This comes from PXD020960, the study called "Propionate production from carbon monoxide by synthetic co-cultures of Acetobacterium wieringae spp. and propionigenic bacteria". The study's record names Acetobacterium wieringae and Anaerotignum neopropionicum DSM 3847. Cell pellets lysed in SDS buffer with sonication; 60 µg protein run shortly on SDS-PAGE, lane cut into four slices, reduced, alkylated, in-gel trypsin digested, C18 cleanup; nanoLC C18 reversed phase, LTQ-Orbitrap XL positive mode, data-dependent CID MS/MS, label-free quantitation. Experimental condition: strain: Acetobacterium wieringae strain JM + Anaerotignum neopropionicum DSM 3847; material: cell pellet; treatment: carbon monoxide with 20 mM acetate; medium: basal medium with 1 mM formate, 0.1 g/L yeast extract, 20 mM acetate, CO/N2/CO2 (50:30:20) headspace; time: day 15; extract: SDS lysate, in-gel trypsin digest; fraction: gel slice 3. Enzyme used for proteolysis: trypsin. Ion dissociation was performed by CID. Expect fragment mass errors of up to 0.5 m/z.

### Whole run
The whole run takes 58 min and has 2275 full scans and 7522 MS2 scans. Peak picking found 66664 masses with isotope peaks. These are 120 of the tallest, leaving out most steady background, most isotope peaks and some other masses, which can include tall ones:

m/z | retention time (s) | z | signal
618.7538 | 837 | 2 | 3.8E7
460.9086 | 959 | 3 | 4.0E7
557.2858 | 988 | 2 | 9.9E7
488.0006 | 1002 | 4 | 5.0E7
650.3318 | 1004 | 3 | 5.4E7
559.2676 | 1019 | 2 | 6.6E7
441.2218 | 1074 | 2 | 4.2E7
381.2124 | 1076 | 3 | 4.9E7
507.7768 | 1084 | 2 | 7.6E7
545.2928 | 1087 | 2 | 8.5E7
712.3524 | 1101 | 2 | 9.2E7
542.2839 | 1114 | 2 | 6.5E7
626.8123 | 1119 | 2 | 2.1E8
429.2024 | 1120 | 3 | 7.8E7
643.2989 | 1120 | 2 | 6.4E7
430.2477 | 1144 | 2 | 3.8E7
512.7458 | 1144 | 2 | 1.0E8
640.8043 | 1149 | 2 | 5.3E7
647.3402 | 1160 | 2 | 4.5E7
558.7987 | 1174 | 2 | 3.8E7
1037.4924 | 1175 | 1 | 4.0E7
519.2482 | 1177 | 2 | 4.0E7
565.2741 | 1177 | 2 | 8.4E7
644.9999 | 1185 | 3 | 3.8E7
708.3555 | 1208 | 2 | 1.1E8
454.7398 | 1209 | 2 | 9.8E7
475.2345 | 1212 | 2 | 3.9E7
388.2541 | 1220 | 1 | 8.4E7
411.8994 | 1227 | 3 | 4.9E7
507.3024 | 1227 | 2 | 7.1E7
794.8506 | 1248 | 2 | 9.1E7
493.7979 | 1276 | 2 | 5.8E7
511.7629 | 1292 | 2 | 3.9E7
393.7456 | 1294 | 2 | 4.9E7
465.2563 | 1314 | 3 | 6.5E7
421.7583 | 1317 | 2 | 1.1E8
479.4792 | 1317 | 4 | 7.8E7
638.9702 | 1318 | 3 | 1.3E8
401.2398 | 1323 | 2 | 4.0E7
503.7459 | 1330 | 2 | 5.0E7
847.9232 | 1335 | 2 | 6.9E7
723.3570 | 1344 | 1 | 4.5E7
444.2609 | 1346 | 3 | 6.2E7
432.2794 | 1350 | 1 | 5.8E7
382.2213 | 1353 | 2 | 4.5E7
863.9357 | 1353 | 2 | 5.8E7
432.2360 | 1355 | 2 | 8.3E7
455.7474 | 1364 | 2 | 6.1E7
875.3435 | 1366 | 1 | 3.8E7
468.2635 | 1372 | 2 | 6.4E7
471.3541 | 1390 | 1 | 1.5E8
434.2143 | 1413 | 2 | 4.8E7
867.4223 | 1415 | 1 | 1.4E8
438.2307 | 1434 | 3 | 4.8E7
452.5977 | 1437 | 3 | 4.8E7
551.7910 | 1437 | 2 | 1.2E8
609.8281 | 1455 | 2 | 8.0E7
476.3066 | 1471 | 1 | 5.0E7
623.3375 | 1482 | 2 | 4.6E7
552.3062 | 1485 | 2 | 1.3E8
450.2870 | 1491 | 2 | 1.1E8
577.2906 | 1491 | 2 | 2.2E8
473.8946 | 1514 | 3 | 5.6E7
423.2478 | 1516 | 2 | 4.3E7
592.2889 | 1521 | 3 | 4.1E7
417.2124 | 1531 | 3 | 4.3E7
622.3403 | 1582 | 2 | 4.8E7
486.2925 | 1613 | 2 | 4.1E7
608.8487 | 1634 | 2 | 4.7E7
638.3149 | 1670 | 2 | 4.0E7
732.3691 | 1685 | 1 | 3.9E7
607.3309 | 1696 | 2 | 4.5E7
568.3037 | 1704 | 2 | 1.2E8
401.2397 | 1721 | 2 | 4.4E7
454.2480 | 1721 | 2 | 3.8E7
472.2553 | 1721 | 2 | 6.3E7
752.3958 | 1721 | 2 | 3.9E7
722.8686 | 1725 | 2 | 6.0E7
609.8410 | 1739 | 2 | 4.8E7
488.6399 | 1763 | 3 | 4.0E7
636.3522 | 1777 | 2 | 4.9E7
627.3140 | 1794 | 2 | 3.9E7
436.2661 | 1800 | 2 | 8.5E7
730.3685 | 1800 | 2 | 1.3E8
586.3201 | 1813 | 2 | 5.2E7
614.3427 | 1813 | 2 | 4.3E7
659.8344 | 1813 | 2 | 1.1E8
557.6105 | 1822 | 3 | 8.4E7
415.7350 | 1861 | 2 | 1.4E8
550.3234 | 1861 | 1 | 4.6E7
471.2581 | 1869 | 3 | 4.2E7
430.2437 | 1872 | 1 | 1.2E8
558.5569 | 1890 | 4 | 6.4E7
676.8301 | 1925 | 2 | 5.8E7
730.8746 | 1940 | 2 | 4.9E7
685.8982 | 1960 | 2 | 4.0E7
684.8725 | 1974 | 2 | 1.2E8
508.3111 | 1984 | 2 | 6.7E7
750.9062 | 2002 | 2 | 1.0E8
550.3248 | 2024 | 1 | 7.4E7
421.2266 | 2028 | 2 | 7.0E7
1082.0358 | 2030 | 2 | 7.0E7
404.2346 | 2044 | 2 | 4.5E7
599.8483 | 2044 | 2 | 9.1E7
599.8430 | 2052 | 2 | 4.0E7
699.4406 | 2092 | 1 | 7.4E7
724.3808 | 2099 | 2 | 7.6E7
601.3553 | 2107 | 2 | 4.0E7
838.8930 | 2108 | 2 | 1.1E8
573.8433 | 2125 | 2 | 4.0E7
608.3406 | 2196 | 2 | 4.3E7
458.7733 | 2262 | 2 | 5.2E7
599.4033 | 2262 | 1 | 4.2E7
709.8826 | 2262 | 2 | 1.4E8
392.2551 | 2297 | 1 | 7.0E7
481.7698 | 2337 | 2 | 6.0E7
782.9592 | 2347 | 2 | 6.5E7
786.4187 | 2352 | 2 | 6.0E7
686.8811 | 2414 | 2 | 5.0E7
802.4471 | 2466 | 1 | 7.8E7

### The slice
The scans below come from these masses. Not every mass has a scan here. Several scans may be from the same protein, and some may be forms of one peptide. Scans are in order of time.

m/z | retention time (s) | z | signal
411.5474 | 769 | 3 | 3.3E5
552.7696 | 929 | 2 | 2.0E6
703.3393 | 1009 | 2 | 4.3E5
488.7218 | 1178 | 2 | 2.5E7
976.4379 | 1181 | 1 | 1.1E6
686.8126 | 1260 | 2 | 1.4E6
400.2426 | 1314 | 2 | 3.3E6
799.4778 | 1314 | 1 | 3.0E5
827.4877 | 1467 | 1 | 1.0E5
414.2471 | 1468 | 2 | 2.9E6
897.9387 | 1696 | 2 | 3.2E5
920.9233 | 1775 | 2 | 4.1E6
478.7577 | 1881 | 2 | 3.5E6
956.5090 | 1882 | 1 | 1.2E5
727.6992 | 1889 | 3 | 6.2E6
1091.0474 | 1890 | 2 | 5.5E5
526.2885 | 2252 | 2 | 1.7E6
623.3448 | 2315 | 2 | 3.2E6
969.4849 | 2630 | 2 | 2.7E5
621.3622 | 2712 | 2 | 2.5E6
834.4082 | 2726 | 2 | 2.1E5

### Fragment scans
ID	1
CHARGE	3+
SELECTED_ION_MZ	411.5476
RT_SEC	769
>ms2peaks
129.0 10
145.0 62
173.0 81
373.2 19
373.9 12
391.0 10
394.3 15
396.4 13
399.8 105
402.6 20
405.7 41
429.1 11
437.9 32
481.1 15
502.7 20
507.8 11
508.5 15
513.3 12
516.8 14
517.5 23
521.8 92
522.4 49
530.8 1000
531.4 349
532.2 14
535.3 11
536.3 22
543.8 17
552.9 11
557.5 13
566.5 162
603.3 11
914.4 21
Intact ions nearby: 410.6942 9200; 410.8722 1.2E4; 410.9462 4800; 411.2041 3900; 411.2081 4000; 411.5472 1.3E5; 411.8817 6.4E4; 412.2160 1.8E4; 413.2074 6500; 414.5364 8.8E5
First choice: TAGEELGHYKK
Confidence: 99%
Source protein: Capsid protein (CLNEO_07230, A0A136WGA8, Anaerotignum neopropionicum)
Interpreted peaks:
145.0 a_2
173.0 b_2
405.7 precursor-H2O+++
437.9 y_7++
502.7 y_8++
521.8 y_9-H2O++
530.8 y_9++
566.5 y_10++

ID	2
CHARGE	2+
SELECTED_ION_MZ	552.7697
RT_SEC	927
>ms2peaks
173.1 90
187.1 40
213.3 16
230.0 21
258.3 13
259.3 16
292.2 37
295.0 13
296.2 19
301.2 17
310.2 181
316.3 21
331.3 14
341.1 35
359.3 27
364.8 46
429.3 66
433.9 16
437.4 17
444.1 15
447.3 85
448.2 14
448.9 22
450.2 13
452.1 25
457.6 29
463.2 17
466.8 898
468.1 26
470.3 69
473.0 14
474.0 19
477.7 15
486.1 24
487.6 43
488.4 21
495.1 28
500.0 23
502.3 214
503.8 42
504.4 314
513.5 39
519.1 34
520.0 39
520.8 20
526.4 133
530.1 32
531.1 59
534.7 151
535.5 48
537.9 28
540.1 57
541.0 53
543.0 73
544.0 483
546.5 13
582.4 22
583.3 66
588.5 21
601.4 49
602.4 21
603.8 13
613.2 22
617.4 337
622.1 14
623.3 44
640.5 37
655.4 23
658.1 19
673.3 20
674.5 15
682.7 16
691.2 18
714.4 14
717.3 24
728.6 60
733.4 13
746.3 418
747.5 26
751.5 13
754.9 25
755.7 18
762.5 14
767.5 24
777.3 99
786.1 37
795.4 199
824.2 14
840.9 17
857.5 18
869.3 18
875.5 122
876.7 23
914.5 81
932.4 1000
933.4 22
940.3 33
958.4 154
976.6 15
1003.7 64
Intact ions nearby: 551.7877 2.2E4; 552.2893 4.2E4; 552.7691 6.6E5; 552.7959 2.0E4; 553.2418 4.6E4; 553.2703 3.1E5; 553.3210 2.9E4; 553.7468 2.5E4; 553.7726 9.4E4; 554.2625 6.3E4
Against scan 1, this peptide measures about 128.10 Da lighter. Recurring here: that scan's b_2. Moved by the same mass, divided by the ion's charge: that scan's y_9++ to 466.8 (y_8++ here), y_10++ to 502.3 (y_9++ here).
First choice: TAGEELGHYK
Confidence: 99%
Source protein: Capsid protein (CLNEO_07230, A0A136WGA8, Anaerotignum neopropionicum)
Interpreted peaks:
173.1 b_2
230.0 b_3
292.2 y_2-H2O
310.2 y_2
341.1 b_4-H2O
359.3 b_4
447.3 y_3
448.2 y_3 iso1
466.8 y_8++
470.3 b_5-H2O
502.3 y_9++
504.4 y_4
544.0 precursor-H2O++
583.3 b_6-H2O
601.4 b_6
602.4 b_6 iso1
617.4 y_5
746.3 y_6
747.5 y_6 iso1
777.3 b_8-H2O
795.4 b_8
875.5 y_7
876.7 y_7 iso1
914.5 y_8-H2O
932.4 y_8
933.4 y_8 iso1
958.4 b_9

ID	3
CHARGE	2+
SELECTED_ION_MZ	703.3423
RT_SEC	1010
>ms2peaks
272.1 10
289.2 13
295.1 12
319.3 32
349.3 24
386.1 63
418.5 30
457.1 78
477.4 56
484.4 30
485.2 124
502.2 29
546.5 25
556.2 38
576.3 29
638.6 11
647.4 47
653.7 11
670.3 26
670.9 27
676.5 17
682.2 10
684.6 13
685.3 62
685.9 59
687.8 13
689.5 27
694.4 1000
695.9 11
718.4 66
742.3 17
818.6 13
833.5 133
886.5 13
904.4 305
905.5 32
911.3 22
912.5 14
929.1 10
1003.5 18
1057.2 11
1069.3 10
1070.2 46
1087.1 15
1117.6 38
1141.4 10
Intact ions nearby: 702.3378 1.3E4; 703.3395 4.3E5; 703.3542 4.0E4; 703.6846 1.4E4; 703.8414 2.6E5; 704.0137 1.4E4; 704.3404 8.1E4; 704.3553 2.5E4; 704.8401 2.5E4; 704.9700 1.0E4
First choice: EVASNSELVQSSR
Confidence: 65%
Source protein: Keratin, type I cytoskeletal 16 (KRT16, P08779, Homo sapiens) (or a close relative), a common contaminant, if the peptide is right
Interpreted peaks:
349.3 y_3
477.4 y_4
484.4 b_5-NH3
576.3 y_5
694.4 precursor-H2O++

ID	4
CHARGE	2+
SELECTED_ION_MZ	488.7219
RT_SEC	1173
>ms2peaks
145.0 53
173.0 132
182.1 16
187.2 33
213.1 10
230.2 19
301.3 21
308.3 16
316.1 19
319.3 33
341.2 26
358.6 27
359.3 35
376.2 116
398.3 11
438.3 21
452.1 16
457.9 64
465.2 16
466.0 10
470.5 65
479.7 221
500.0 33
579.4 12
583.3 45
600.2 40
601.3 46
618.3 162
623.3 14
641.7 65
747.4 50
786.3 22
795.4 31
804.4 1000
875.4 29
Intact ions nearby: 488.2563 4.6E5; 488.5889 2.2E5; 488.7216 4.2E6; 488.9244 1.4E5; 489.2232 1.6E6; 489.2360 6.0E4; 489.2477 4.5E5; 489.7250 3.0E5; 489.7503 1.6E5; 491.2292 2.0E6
Relative to scan 2, this peptide measures about 128.10 Da lighter. The peaks in common include scan 2's b_2, b_4, b_6 and b_8. Moved by the same mass: that scan's y_2 to 182.1 (y_1 here), y_3 to 319.3 (y_2 here), y_4 to 376.2 (y_3 here), y_6 to 618.3 (y_5 here), y_7 to 747.4 (y_6 here).
First choice: TAGEELGHY
Confidence: 99%
Source protein: Capsid protein (CLNEO_07230, A0A136WGA8, Anaerotignum neopropionicum)
Interpreted peaks:
145.0 a_2
173.0 b_2
182.1 y_1
319.3 y_2
341.2 b_4-H2O
359.3 b_4
376.2 y_3
438.3 y_8++
479.7 precursor-H2O++
583.3 b_6-H2O
600.2 y_5-H2O
601.3 b_6
618.3 y_5
747.4 y_6
786.3 y_7-H2O
795.4 b_8
804.4 y_7
875.4 y_8

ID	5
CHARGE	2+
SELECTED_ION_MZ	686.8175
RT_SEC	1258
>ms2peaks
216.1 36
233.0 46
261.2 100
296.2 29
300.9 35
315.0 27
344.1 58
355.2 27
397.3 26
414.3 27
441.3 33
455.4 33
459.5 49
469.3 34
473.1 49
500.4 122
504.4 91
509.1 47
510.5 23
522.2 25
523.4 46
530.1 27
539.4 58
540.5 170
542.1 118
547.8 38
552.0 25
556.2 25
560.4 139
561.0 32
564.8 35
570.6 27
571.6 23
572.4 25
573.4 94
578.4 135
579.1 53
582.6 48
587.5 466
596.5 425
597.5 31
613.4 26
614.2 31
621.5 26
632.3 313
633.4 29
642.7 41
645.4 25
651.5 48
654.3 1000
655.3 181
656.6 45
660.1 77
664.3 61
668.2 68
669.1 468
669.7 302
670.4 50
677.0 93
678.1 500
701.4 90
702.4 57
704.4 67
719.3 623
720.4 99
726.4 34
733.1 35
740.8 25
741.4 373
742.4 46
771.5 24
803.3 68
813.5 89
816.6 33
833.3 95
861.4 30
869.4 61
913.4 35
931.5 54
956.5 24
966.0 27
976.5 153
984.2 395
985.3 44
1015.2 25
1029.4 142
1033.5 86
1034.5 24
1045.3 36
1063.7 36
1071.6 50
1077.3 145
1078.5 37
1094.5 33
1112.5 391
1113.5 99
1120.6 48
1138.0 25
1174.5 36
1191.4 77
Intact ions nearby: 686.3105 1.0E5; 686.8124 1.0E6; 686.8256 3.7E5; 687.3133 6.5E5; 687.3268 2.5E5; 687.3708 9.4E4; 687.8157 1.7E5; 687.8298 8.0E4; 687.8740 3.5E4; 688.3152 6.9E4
First choice: KTNPVEGSYTNY
Confidence: 90%
Source protein: Histidine biosynthesis bifunctional protein HisIE (hisE, A0A1F2PIS8, Acetobacterium wieringae)
Interpreted peaks:
296.2 y_2
344.1 b_3
397.3 y_3
441.3 b_4
523.4 b_5-NH3
540.5 b_5
560.4 y_4
596.5 b_11++
678.1 precursor-H2O++
704.4 y_6
726.4 b_7
813.5 b_8
833.3 y_7
976.5 b_9
1029.4 y_9
1077.3 b_10
1078.5 b_10 iso1
1174.5 b_11-NH3

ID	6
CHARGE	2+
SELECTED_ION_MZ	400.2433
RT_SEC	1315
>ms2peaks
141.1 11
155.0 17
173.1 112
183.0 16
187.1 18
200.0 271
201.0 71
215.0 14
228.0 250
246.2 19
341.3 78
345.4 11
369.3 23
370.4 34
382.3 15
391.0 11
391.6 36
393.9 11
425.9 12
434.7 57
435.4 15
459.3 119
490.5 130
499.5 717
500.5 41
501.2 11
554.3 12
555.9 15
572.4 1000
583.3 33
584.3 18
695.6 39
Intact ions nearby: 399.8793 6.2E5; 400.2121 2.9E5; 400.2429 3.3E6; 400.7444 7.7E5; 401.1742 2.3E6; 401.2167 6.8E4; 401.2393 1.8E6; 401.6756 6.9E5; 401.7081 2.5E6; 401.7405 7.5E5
First choice: NIINVAR
Confidence: 95%
Source protein: Small ribosomal subunit protein uS5 (rpsE, A0A136WDA7, Anaerotignum neopropionicum)
Interpreted peaks:
200.0 a_2
246.2 y_2
341.3 b_3
459.3 y_4
572.4 y_5

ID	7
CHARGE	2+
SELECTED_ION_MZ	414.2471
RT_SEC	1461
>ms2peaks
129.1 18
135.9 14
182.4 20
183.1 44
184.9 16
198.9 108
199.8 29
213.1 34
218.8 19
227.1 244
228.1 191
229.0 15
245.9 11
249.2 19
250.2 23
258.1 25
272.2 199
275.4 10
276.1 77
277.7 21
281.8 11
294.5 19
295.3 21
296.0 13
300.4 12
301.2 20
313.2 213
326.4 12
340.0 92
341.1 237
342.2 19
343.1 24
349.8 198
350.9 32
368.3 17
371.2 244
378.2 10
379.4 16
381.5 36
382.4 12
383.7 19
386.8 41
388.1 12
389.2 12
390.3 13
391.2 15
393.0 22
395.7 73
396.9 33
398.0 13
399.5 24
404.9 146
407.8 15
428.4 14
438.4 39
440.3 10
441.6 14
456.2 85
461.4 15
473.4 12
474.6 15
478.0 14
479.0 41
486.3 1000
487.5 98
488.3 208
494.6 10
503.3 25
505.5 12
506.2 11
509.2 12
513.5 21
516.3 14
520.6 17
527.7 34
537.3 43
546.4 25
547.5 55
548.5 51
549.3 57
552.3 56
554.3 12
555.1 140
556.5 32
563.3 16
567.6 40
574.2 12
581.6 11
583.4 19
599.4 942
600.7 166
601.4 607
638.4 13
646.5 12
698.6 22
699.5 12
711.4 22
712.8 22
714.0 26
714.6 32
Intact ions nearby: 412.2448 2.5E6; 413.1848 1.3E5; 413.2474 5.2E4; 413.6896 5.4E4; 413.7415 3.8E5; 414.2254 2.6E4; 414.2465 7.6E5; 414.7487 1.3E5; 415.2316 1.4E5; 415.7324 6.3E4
First choice: AGVLDVPR at M+1
Confidence: 99%
Source protein: C_GCAxxG_C_C family protein (FXB42_03145, A0A5D0WUM6, Acetobacterium wieringae)
Interpreted peaks:
272.2 y_2
313.2 a_4
341.1 b_4
349.8 y_6++
371.2 y_3
404.9 precursor-H2O++
456.2 b_5
486.3 y_4
487.5 y_4 iso1
537.3 b_6-H2O
555.1 b_6
599.4 y_5

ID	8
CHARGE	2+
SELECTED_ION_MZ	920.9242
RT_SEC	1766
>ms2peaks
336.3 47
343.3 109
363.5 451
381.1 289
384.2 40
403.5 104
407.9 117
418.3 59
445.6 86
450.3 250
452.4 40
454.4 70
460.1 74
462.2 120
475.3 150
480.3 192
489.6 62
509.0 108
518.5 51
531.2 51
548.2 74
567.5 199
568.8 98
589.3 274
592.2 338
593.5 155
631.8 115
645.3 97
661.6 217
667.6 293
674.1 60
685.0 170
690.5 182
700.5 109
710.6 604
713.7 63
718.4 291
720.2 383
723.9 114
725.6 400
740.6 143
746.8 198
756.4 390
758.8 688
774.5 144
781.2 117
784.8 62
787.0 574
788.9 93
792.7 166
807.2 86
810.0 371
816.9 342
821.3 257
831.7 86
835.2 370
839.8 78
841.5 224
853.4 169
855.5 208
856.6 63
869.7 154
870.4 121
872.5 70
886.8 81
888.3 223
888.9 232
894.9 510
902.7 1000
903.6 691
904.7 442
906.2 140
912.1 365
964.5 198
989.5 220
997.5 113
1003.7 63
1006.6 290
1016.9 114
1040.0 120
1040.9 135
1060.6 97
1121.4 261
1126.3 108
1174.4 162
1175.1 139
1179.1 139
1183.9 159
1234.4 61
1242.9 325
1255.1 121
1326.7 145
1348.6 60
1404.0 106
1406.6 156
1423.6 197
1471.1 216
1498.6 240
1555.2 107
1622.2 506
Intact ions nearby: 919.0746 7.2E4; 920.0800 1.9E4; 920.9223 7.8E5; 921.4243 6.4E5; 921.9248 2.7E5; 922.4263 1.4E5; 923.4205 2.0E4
First choice: HVVGDVIDPAGNPDADSY
Confidence: 99%
Source protein: Capsid protein (CLNEO_07230, A0A136WGA8, Anaerotignum neopropionicum)
Interpreted peaks:
336.3 b_3
384.2 y_3
480.3 a_5
589.3 b_6-H2O
720.2 b_7
781.2 y_7
787.0 b_16++
821.3 y_8-NH3
835.2 b_8
912.1 precursor-H2O++
1003.7 b_10
1006.6 y_10
1060.6 b_11
1121.4 y_11
1174.4 b_12
1234.4 y_12

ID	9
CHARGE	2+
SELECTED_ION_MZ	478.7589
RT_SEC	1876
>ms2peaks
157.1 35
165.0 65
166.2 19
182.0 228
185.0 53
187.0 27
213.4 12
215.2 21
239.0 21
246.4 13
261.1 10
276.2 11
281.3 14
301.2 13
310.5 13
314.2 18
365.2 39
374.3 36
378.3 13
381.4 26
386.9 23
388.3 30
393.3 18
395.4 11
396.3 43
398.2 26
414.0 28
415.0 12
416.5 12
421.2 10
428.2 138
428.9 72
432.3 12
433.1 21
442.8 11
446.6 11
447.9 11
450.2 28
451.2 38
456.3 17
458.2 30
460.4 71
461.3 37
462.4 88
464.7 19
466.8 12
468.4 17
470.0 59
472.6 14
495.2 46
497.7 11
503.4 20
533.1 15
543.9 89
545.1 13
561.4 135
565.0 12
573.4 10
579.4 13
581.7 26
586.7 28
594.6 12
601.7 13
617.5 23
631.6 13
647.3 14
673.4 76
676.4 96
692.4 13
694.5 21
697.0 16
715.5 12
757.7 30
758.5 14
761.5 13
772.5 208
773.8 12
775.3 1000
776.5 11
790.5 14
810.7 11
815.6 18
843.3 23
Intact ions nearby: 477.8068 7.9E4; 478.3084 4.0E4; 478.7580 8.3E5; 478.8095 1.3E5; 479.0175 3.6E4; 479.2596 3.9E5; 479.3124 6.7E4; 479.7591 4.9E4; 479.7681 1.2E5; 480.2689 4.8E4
First choice: KYGIVDVY
Confidence: 95%
Source protein: Capsid protein (CLNEO_07230, A0A136WGA8, Anaerotignum neopropionicum)
Interpreted peaks:
182.0 y_1
396.3 y_3
462.4 b_4
495.2 y_4
561.4 b_5
676.4 b_6
775.3 b_7
776.5 b_7 iso1

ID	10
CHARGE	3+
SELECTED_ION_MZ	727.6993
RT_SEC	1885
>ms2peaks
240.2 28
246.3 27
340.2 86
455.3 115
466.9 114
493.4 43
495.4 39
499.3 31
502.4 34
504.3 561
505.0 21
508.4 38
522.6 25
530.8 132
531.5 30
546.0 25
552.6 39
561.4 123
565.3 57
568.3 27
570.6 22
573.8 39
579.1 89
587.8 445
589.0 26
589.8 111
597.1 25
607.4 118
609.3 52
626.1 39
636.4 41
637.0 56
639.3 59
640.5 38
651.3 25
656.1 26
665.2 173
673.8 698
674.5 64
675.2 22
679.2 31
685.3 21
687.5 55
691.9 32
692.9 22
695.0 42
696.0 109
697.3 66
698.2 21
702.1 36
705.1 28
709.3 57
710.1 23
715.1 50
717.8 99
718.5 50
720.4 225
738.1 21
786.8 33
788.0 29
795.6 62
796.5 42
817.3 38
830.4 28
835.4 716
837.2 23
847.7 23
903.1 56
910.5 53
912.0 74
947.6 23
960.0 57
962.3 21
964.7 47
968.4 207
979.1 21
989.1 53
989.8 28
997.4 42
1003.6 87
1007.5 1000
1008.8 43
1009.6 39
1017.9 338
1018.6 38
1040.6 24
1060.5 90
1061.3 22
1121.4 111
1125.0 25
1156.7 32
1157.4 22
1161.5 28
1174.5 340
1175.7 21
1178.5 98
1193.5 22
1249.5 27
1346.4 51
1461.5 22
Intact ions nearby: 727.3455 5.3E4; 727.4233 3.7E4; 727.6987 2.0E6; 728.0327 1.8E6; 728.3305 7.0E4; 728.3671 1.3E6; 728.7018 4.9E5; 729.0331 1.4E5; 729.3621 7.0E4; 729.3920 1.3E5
Compared with scan 8, the neutral mass is about 340.24 Da heavier. Shared peaks include scan 8's b_7, b_8, b_10, b_11 and b_12. Moved by the same mass: scan 8's y_7 to 1121.4 (y_10 here).
First choice: HVVGDVIDPAGNPDADSYIVK
Confidence: 99%
Source protein: Capsid protein (CLNEO_07230, A0A136WGA8, Anaerotignum neopropionicum)
Interpreted peaks:
246.3 y_2
466.9 b_9++
502.4 b_10++
504.3 y_4-H2O or y_9++
530.8 b_11++
561.4 y_10++
587.8 b_12++
589.8 y_11++
607.4 b_6
609.3 y_5
636.4 b_13++
665.2 y_13-H2O++ or y_13-NH3++
673.8 y_13++
720.4 b_7
835.4 b_8
910.5 y_8
912.0 b_18++
968.4 b_19++
1003.6 b_10
1007.5 y_9
1017.9 b_20++
1060.5 b_11
1061.3 b_11 iso1
1121.4 y_10
1174.5 b_12
1175.7 b_12 iso1
1178.5 y_11
1249.5 y_12

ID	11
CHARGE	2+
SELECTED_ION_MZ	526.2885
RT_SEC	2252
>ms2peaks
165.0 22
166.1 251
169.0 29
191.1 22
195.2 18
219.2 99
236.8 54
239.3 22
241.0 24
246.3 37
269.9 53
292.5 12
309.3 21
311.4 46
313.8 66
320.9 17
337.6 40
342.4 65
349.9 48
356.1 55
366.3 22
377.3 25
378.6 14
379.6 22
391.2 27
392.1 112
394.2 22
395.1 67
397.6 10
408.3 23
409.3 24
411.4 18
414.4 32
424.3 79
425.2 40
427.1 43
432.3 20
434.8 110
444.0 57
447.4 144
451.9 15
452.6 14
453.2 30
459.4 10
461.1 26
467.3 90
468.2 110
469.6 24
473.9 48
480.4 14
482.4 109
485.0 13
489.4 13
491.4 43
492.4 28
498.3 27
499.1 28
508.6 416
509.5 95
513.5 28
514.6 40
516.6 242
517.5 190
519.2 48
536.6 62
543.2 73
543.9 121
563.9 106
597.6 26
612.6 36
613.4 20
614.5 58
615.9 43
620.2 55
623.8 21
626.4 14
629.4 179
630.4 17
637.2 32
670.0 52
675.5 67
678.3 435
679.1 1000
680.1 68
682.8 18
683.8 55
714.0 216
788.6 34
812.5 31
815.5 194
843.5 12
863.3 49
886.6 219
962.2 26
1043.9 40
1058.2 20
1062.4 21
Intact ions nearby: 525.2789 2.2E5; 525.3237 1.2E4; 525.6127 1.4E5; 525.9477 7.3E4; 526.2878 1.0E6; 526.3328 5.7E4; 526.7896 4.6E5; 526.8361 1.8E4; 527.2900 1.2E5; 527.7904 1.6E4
First choice: not identified

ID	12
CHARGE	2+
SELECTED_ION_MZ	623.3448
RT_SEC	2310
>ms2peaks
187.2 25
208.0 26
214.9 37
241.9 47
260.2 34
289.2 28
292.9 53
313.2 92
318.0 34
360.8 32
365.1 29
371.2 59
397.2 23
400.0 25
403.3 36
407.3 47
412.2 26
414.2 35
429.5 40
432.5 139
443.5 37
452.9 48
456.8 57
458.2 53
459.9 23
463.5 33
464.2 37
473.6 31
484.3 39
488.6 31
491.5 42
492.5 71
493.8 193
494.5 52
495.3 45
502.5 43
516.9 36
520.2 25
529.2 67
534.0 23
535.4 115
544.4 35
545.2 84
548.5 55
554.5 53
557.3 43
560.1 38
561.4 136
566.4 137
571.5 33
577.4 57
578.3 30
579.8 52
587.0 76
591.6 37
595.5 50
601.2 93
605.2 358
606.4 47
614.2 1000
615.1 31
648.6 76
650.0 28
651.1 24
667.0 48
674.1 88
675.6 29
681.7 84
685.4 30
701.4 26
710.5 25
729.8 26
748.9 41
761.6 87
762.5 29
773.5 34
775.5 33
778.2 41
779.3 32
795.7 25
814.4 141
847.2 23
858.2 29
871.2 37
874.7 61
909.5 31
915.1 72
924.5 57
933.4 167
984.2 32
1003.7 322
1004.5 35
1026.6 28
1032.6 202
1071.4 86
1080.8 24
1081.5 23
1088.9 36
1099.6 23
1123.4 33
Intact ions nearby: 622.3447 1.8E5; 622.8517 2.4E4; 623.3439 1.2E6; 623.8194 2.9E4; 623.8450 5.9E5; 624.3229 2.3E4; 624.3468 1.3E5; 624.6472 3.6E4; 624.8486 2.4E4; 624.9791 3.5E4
First choice: NVVSATIEGLSR
Confidence: 99%
Source protein: Small ribosomal subunit protein uS5 (rpsE, A0A136WDA7, Anaerotignum neopropionicum)
Interpreted peaks:
313.2 b_3
432.5 y_4
561.4 y_5
566.4 y_11++
614.2 precursor-H2O++
674.1 y_6
685.4 b_7
775.5 y_7
814.4 b_8
933.4 y_9
1032.6 y_10
1071.4 b_11

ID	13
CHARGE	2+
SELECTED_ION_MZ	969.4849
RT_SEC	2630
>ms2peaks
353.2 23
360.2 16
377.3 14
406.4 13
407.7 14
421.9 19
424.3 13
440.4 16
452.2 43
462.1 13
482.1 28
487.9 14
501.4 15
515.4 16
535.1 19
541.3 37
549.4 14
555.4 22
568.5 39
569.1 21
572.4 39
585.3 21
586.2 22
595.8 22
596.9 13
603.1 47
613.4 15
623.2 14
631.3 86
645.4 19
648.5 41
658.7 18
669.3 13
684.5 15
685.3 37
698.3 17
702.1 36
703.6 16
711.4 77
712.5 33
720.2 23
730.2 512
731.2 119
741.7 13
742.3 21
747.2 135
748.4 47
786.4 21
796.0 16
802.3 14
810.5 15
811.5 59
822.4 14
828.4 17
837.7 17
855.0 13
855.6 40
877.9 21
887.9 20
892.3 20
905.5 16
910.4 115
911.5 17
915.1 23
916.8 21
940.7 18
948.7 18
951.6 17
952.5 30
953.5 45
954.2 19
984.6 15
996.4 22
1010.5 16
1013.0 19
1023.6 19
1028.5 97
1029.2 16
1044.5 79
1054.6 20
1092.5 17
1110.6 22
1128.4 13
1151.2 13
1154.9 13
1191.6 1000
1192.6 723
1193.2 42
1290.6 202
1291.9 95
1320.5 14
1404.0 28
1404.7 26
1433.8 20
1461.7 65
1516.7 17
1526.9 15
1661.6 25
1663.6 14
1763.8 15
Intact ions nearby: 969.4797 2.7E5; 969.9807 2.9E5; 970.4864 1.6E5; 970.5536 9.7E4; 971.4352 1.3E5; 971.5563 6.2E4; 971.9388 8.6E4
First choice: YNEAGLVPAIVQDYETR
Confidence: 99%
Source protein: Histidine biosynthesis bifunctional protein HisIE (hisE, A0A1F2PIS8, Acetobacterium wieringae)
Interpreted peaks:
568.5 y_4
631.3 b_6-NH3
648.5 b_6
730.2 b_7-NH3
731.2 b_7-NH3 iso1
747.2 b_7
748.4 b_7 iso1
811.5 y_6
892.3 y_7-H2O
910.4 y_7
911.5 y_7 iso1
1028.5 b_10
1110.6 b_11-NH3
1191.6 y_10
1192.6 y_10 iso1
1290.6 y_11

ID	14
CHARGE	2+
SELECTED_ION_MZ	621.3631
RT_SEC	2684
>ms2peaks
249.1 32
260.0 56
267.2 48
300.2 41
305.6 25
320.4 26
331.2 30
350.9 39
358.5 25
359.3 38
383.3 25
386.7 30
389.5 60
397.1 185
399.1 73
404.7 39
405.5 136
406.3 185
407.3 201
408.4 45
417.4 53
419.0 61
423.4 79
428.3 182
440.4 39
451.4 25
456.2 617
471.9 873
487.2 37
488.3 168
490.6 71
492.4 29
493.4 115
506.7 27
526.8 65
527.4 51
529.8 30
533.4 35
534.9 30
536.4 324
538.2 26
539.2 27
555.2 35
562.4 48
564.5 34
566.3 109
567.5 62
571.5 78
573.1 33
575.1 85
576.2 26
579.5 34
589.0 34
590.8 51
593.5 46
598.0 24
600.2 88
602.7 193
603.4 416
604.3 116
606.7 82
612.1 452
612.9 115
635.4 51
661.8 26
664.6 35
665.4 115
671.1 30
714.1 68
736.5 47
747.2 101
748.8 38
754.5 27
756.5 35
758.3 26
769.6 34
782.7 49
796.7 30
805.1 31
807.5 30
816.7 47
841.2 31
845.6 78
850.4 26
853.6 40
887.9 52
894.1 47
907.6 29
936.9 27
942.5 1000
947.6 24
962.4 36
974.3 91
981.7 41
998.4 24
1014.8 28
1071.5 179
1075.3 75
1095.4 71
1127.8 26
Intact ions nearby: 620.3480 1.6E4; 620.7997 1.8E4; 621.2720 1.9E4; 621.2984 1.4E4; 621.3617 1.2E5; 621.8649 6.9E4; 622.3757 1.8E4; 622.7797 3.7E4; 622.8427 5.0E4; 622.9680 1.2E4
First choice: GIEPPLFVELK
Confidence: 99%
Source protein: Elongation factor P (efp, A0A136WIX4, Anaerotignum neopropionicum)
Interpreted peaks:
260.0 y_2
300.2 b_3
397.1 b_4
471.9 y_8++
488.3 y_4
536.4 y_9++
612.1 precursor-H2O++
635.4 y_5
942.5 y_8
1071.5 y_9

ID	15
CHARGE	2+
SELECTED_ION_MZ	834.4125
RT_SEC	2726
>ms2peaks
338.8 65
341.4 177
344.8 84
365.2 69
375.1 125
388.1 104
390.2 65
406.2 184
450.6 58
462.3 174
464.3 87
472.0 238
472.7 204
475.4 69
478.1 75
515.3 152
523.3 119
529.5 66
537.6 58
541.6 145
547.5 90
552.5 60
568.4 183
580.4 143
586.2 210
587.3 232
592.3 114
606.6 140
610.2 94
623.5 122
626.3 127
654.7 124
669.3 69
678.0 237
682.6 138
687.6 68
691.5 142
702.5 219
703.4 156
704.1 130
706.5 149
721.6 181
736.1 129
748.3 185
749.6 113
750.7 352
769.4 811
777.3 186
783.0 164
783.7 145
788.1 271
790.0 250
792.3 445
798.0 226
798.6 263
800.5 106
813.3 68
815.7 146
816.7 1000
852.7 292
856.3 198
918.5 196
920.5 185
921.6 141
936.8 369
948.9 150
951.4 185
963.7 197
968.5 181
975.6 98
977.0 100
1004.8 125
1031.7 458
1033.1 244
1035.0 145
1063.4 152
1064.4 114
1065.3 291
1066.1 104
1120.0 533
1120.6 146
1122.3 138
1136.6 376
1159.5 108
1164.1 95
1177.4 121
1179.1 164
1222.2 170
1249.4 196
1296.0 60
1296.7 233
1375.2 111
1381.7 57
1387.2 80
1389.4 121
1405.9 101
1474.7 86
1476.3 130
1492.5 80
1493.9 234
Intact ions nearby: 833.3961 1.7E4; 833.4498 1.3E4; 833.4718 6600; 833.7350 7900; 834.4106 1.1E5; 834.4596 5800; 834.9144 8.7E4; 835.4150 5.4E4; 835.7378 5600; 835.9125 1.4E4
First choice: SGLNC(cam)AESVYDALLR
Confidence: 75%
Source protein: C_GCAxxG_C_C family protein (FXB42_03145, A0A5D0WUM6, Acetobacterium wieringae), if the peptide is right
Interpreted peaks:
515.3 b_5-NH3
586.2 b_6-NH3
587.3 y_5
750.7 y_6
918.5 b_9 or y_8-H2O
936.8 y_8
1136.6 y_10
1296.7 y_11
1493.9 b_14

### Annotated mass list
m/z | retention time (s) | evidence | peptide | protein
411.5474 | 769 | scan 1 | TAGEELGHYKK | Capsid protein (A0A136WGA8)
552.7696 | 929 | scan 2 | TAGEELGHYK | Capsid protein (A0A136WGA8)
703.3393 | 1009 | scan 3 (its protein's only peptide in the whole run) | EVASNSELVQSSR (uncertain) | KRT16 of Homo sapiens (or a close relative), a contaminant, if the peptide is right (rests on one peptide)
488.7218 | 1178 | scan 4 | TAGEELGHY | Capsid protein (A0A136WGA8)
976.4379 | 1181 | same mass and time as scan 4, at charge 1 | TAGEELGHY | Capsid protein (A0A136WGA8)
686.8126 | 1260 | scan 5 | KTNPVEGSYTNY | hisE
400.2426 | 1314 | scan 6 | NIINVAR | rpsE
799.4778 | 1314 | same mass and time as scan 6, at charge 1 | NIINVAR | rpsE
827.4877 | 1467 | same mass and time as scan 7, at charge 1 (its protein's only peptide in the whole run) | AGVLDVPR at M+1 | C_GCAxxG_C_C family protein (A0A5D0WUM6) (rests on one peptide)
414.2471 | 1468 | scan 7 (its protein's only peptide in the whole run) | AGVLDVPR at M+1 | C_GCAxxG_C_C family protein (A0A5D0WUM6) (rests on one peptide)
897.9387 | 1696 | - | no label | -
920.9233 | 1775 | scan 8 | HVVGDVIDPAGNPDADSY | Capsid protein (A0A136WGA8)
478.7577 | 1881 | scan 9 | KYGIVDVY | Capsid protein (A0A136WGA8)
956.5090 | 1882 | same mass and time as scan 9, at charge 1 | KYGIVDVY | Capsid protein (A0A136WGA8)
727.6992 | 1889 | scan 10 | HVVGDVIDPAGNPDADSYIVK | Capsid protein (A0A136WGA8)
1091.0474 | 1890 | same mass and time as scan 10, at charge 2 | HVVGDVIDPAGNPDADSYIVK | Capsid protein (A0A136WGA8)
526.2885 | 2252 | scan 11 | no label | -
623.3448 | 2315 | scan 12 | NVVSATIEGLSR | rpsE
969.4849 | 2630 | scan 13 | YNEAGLVPAIVQDYETR | hisE
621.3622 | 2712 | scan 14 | GIEPPLFVELK | efp
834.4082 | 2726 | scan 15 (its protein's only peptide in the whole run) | SGLNC(cam)AESVYDALLR (uncertain) | C_GCAxxG_C_C family protein (A0A5D0WUM6), if the peptide is right (rests on one peptide)

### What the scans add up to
- Scans 1, 2, 4, 8, 9 and 10: 6 peptides of Capsid protein (CLNEO_07230, A0A136WGA8, Anaerotignum neopropionicum). These scans cover residues 212-222, 245-265 and 268-275 of its 288 residues.
- Scans 5 and 13: 2 peptides of Histidine biosynthesis bifunctional protein HisIE (hisE, A0A1F2PIS8, Acetobacterium wieringae). These scans cover residues 8-24 and 129-140 of its 206 residues.
- Scans 6 and 12: 2 peptides of Small ribosomal subunit protein uS5 (rpsE, A0A136WDA7, Anaerotignum neopropionicum). These scans cover residues 70-76 and 136-147 of its 167 residues.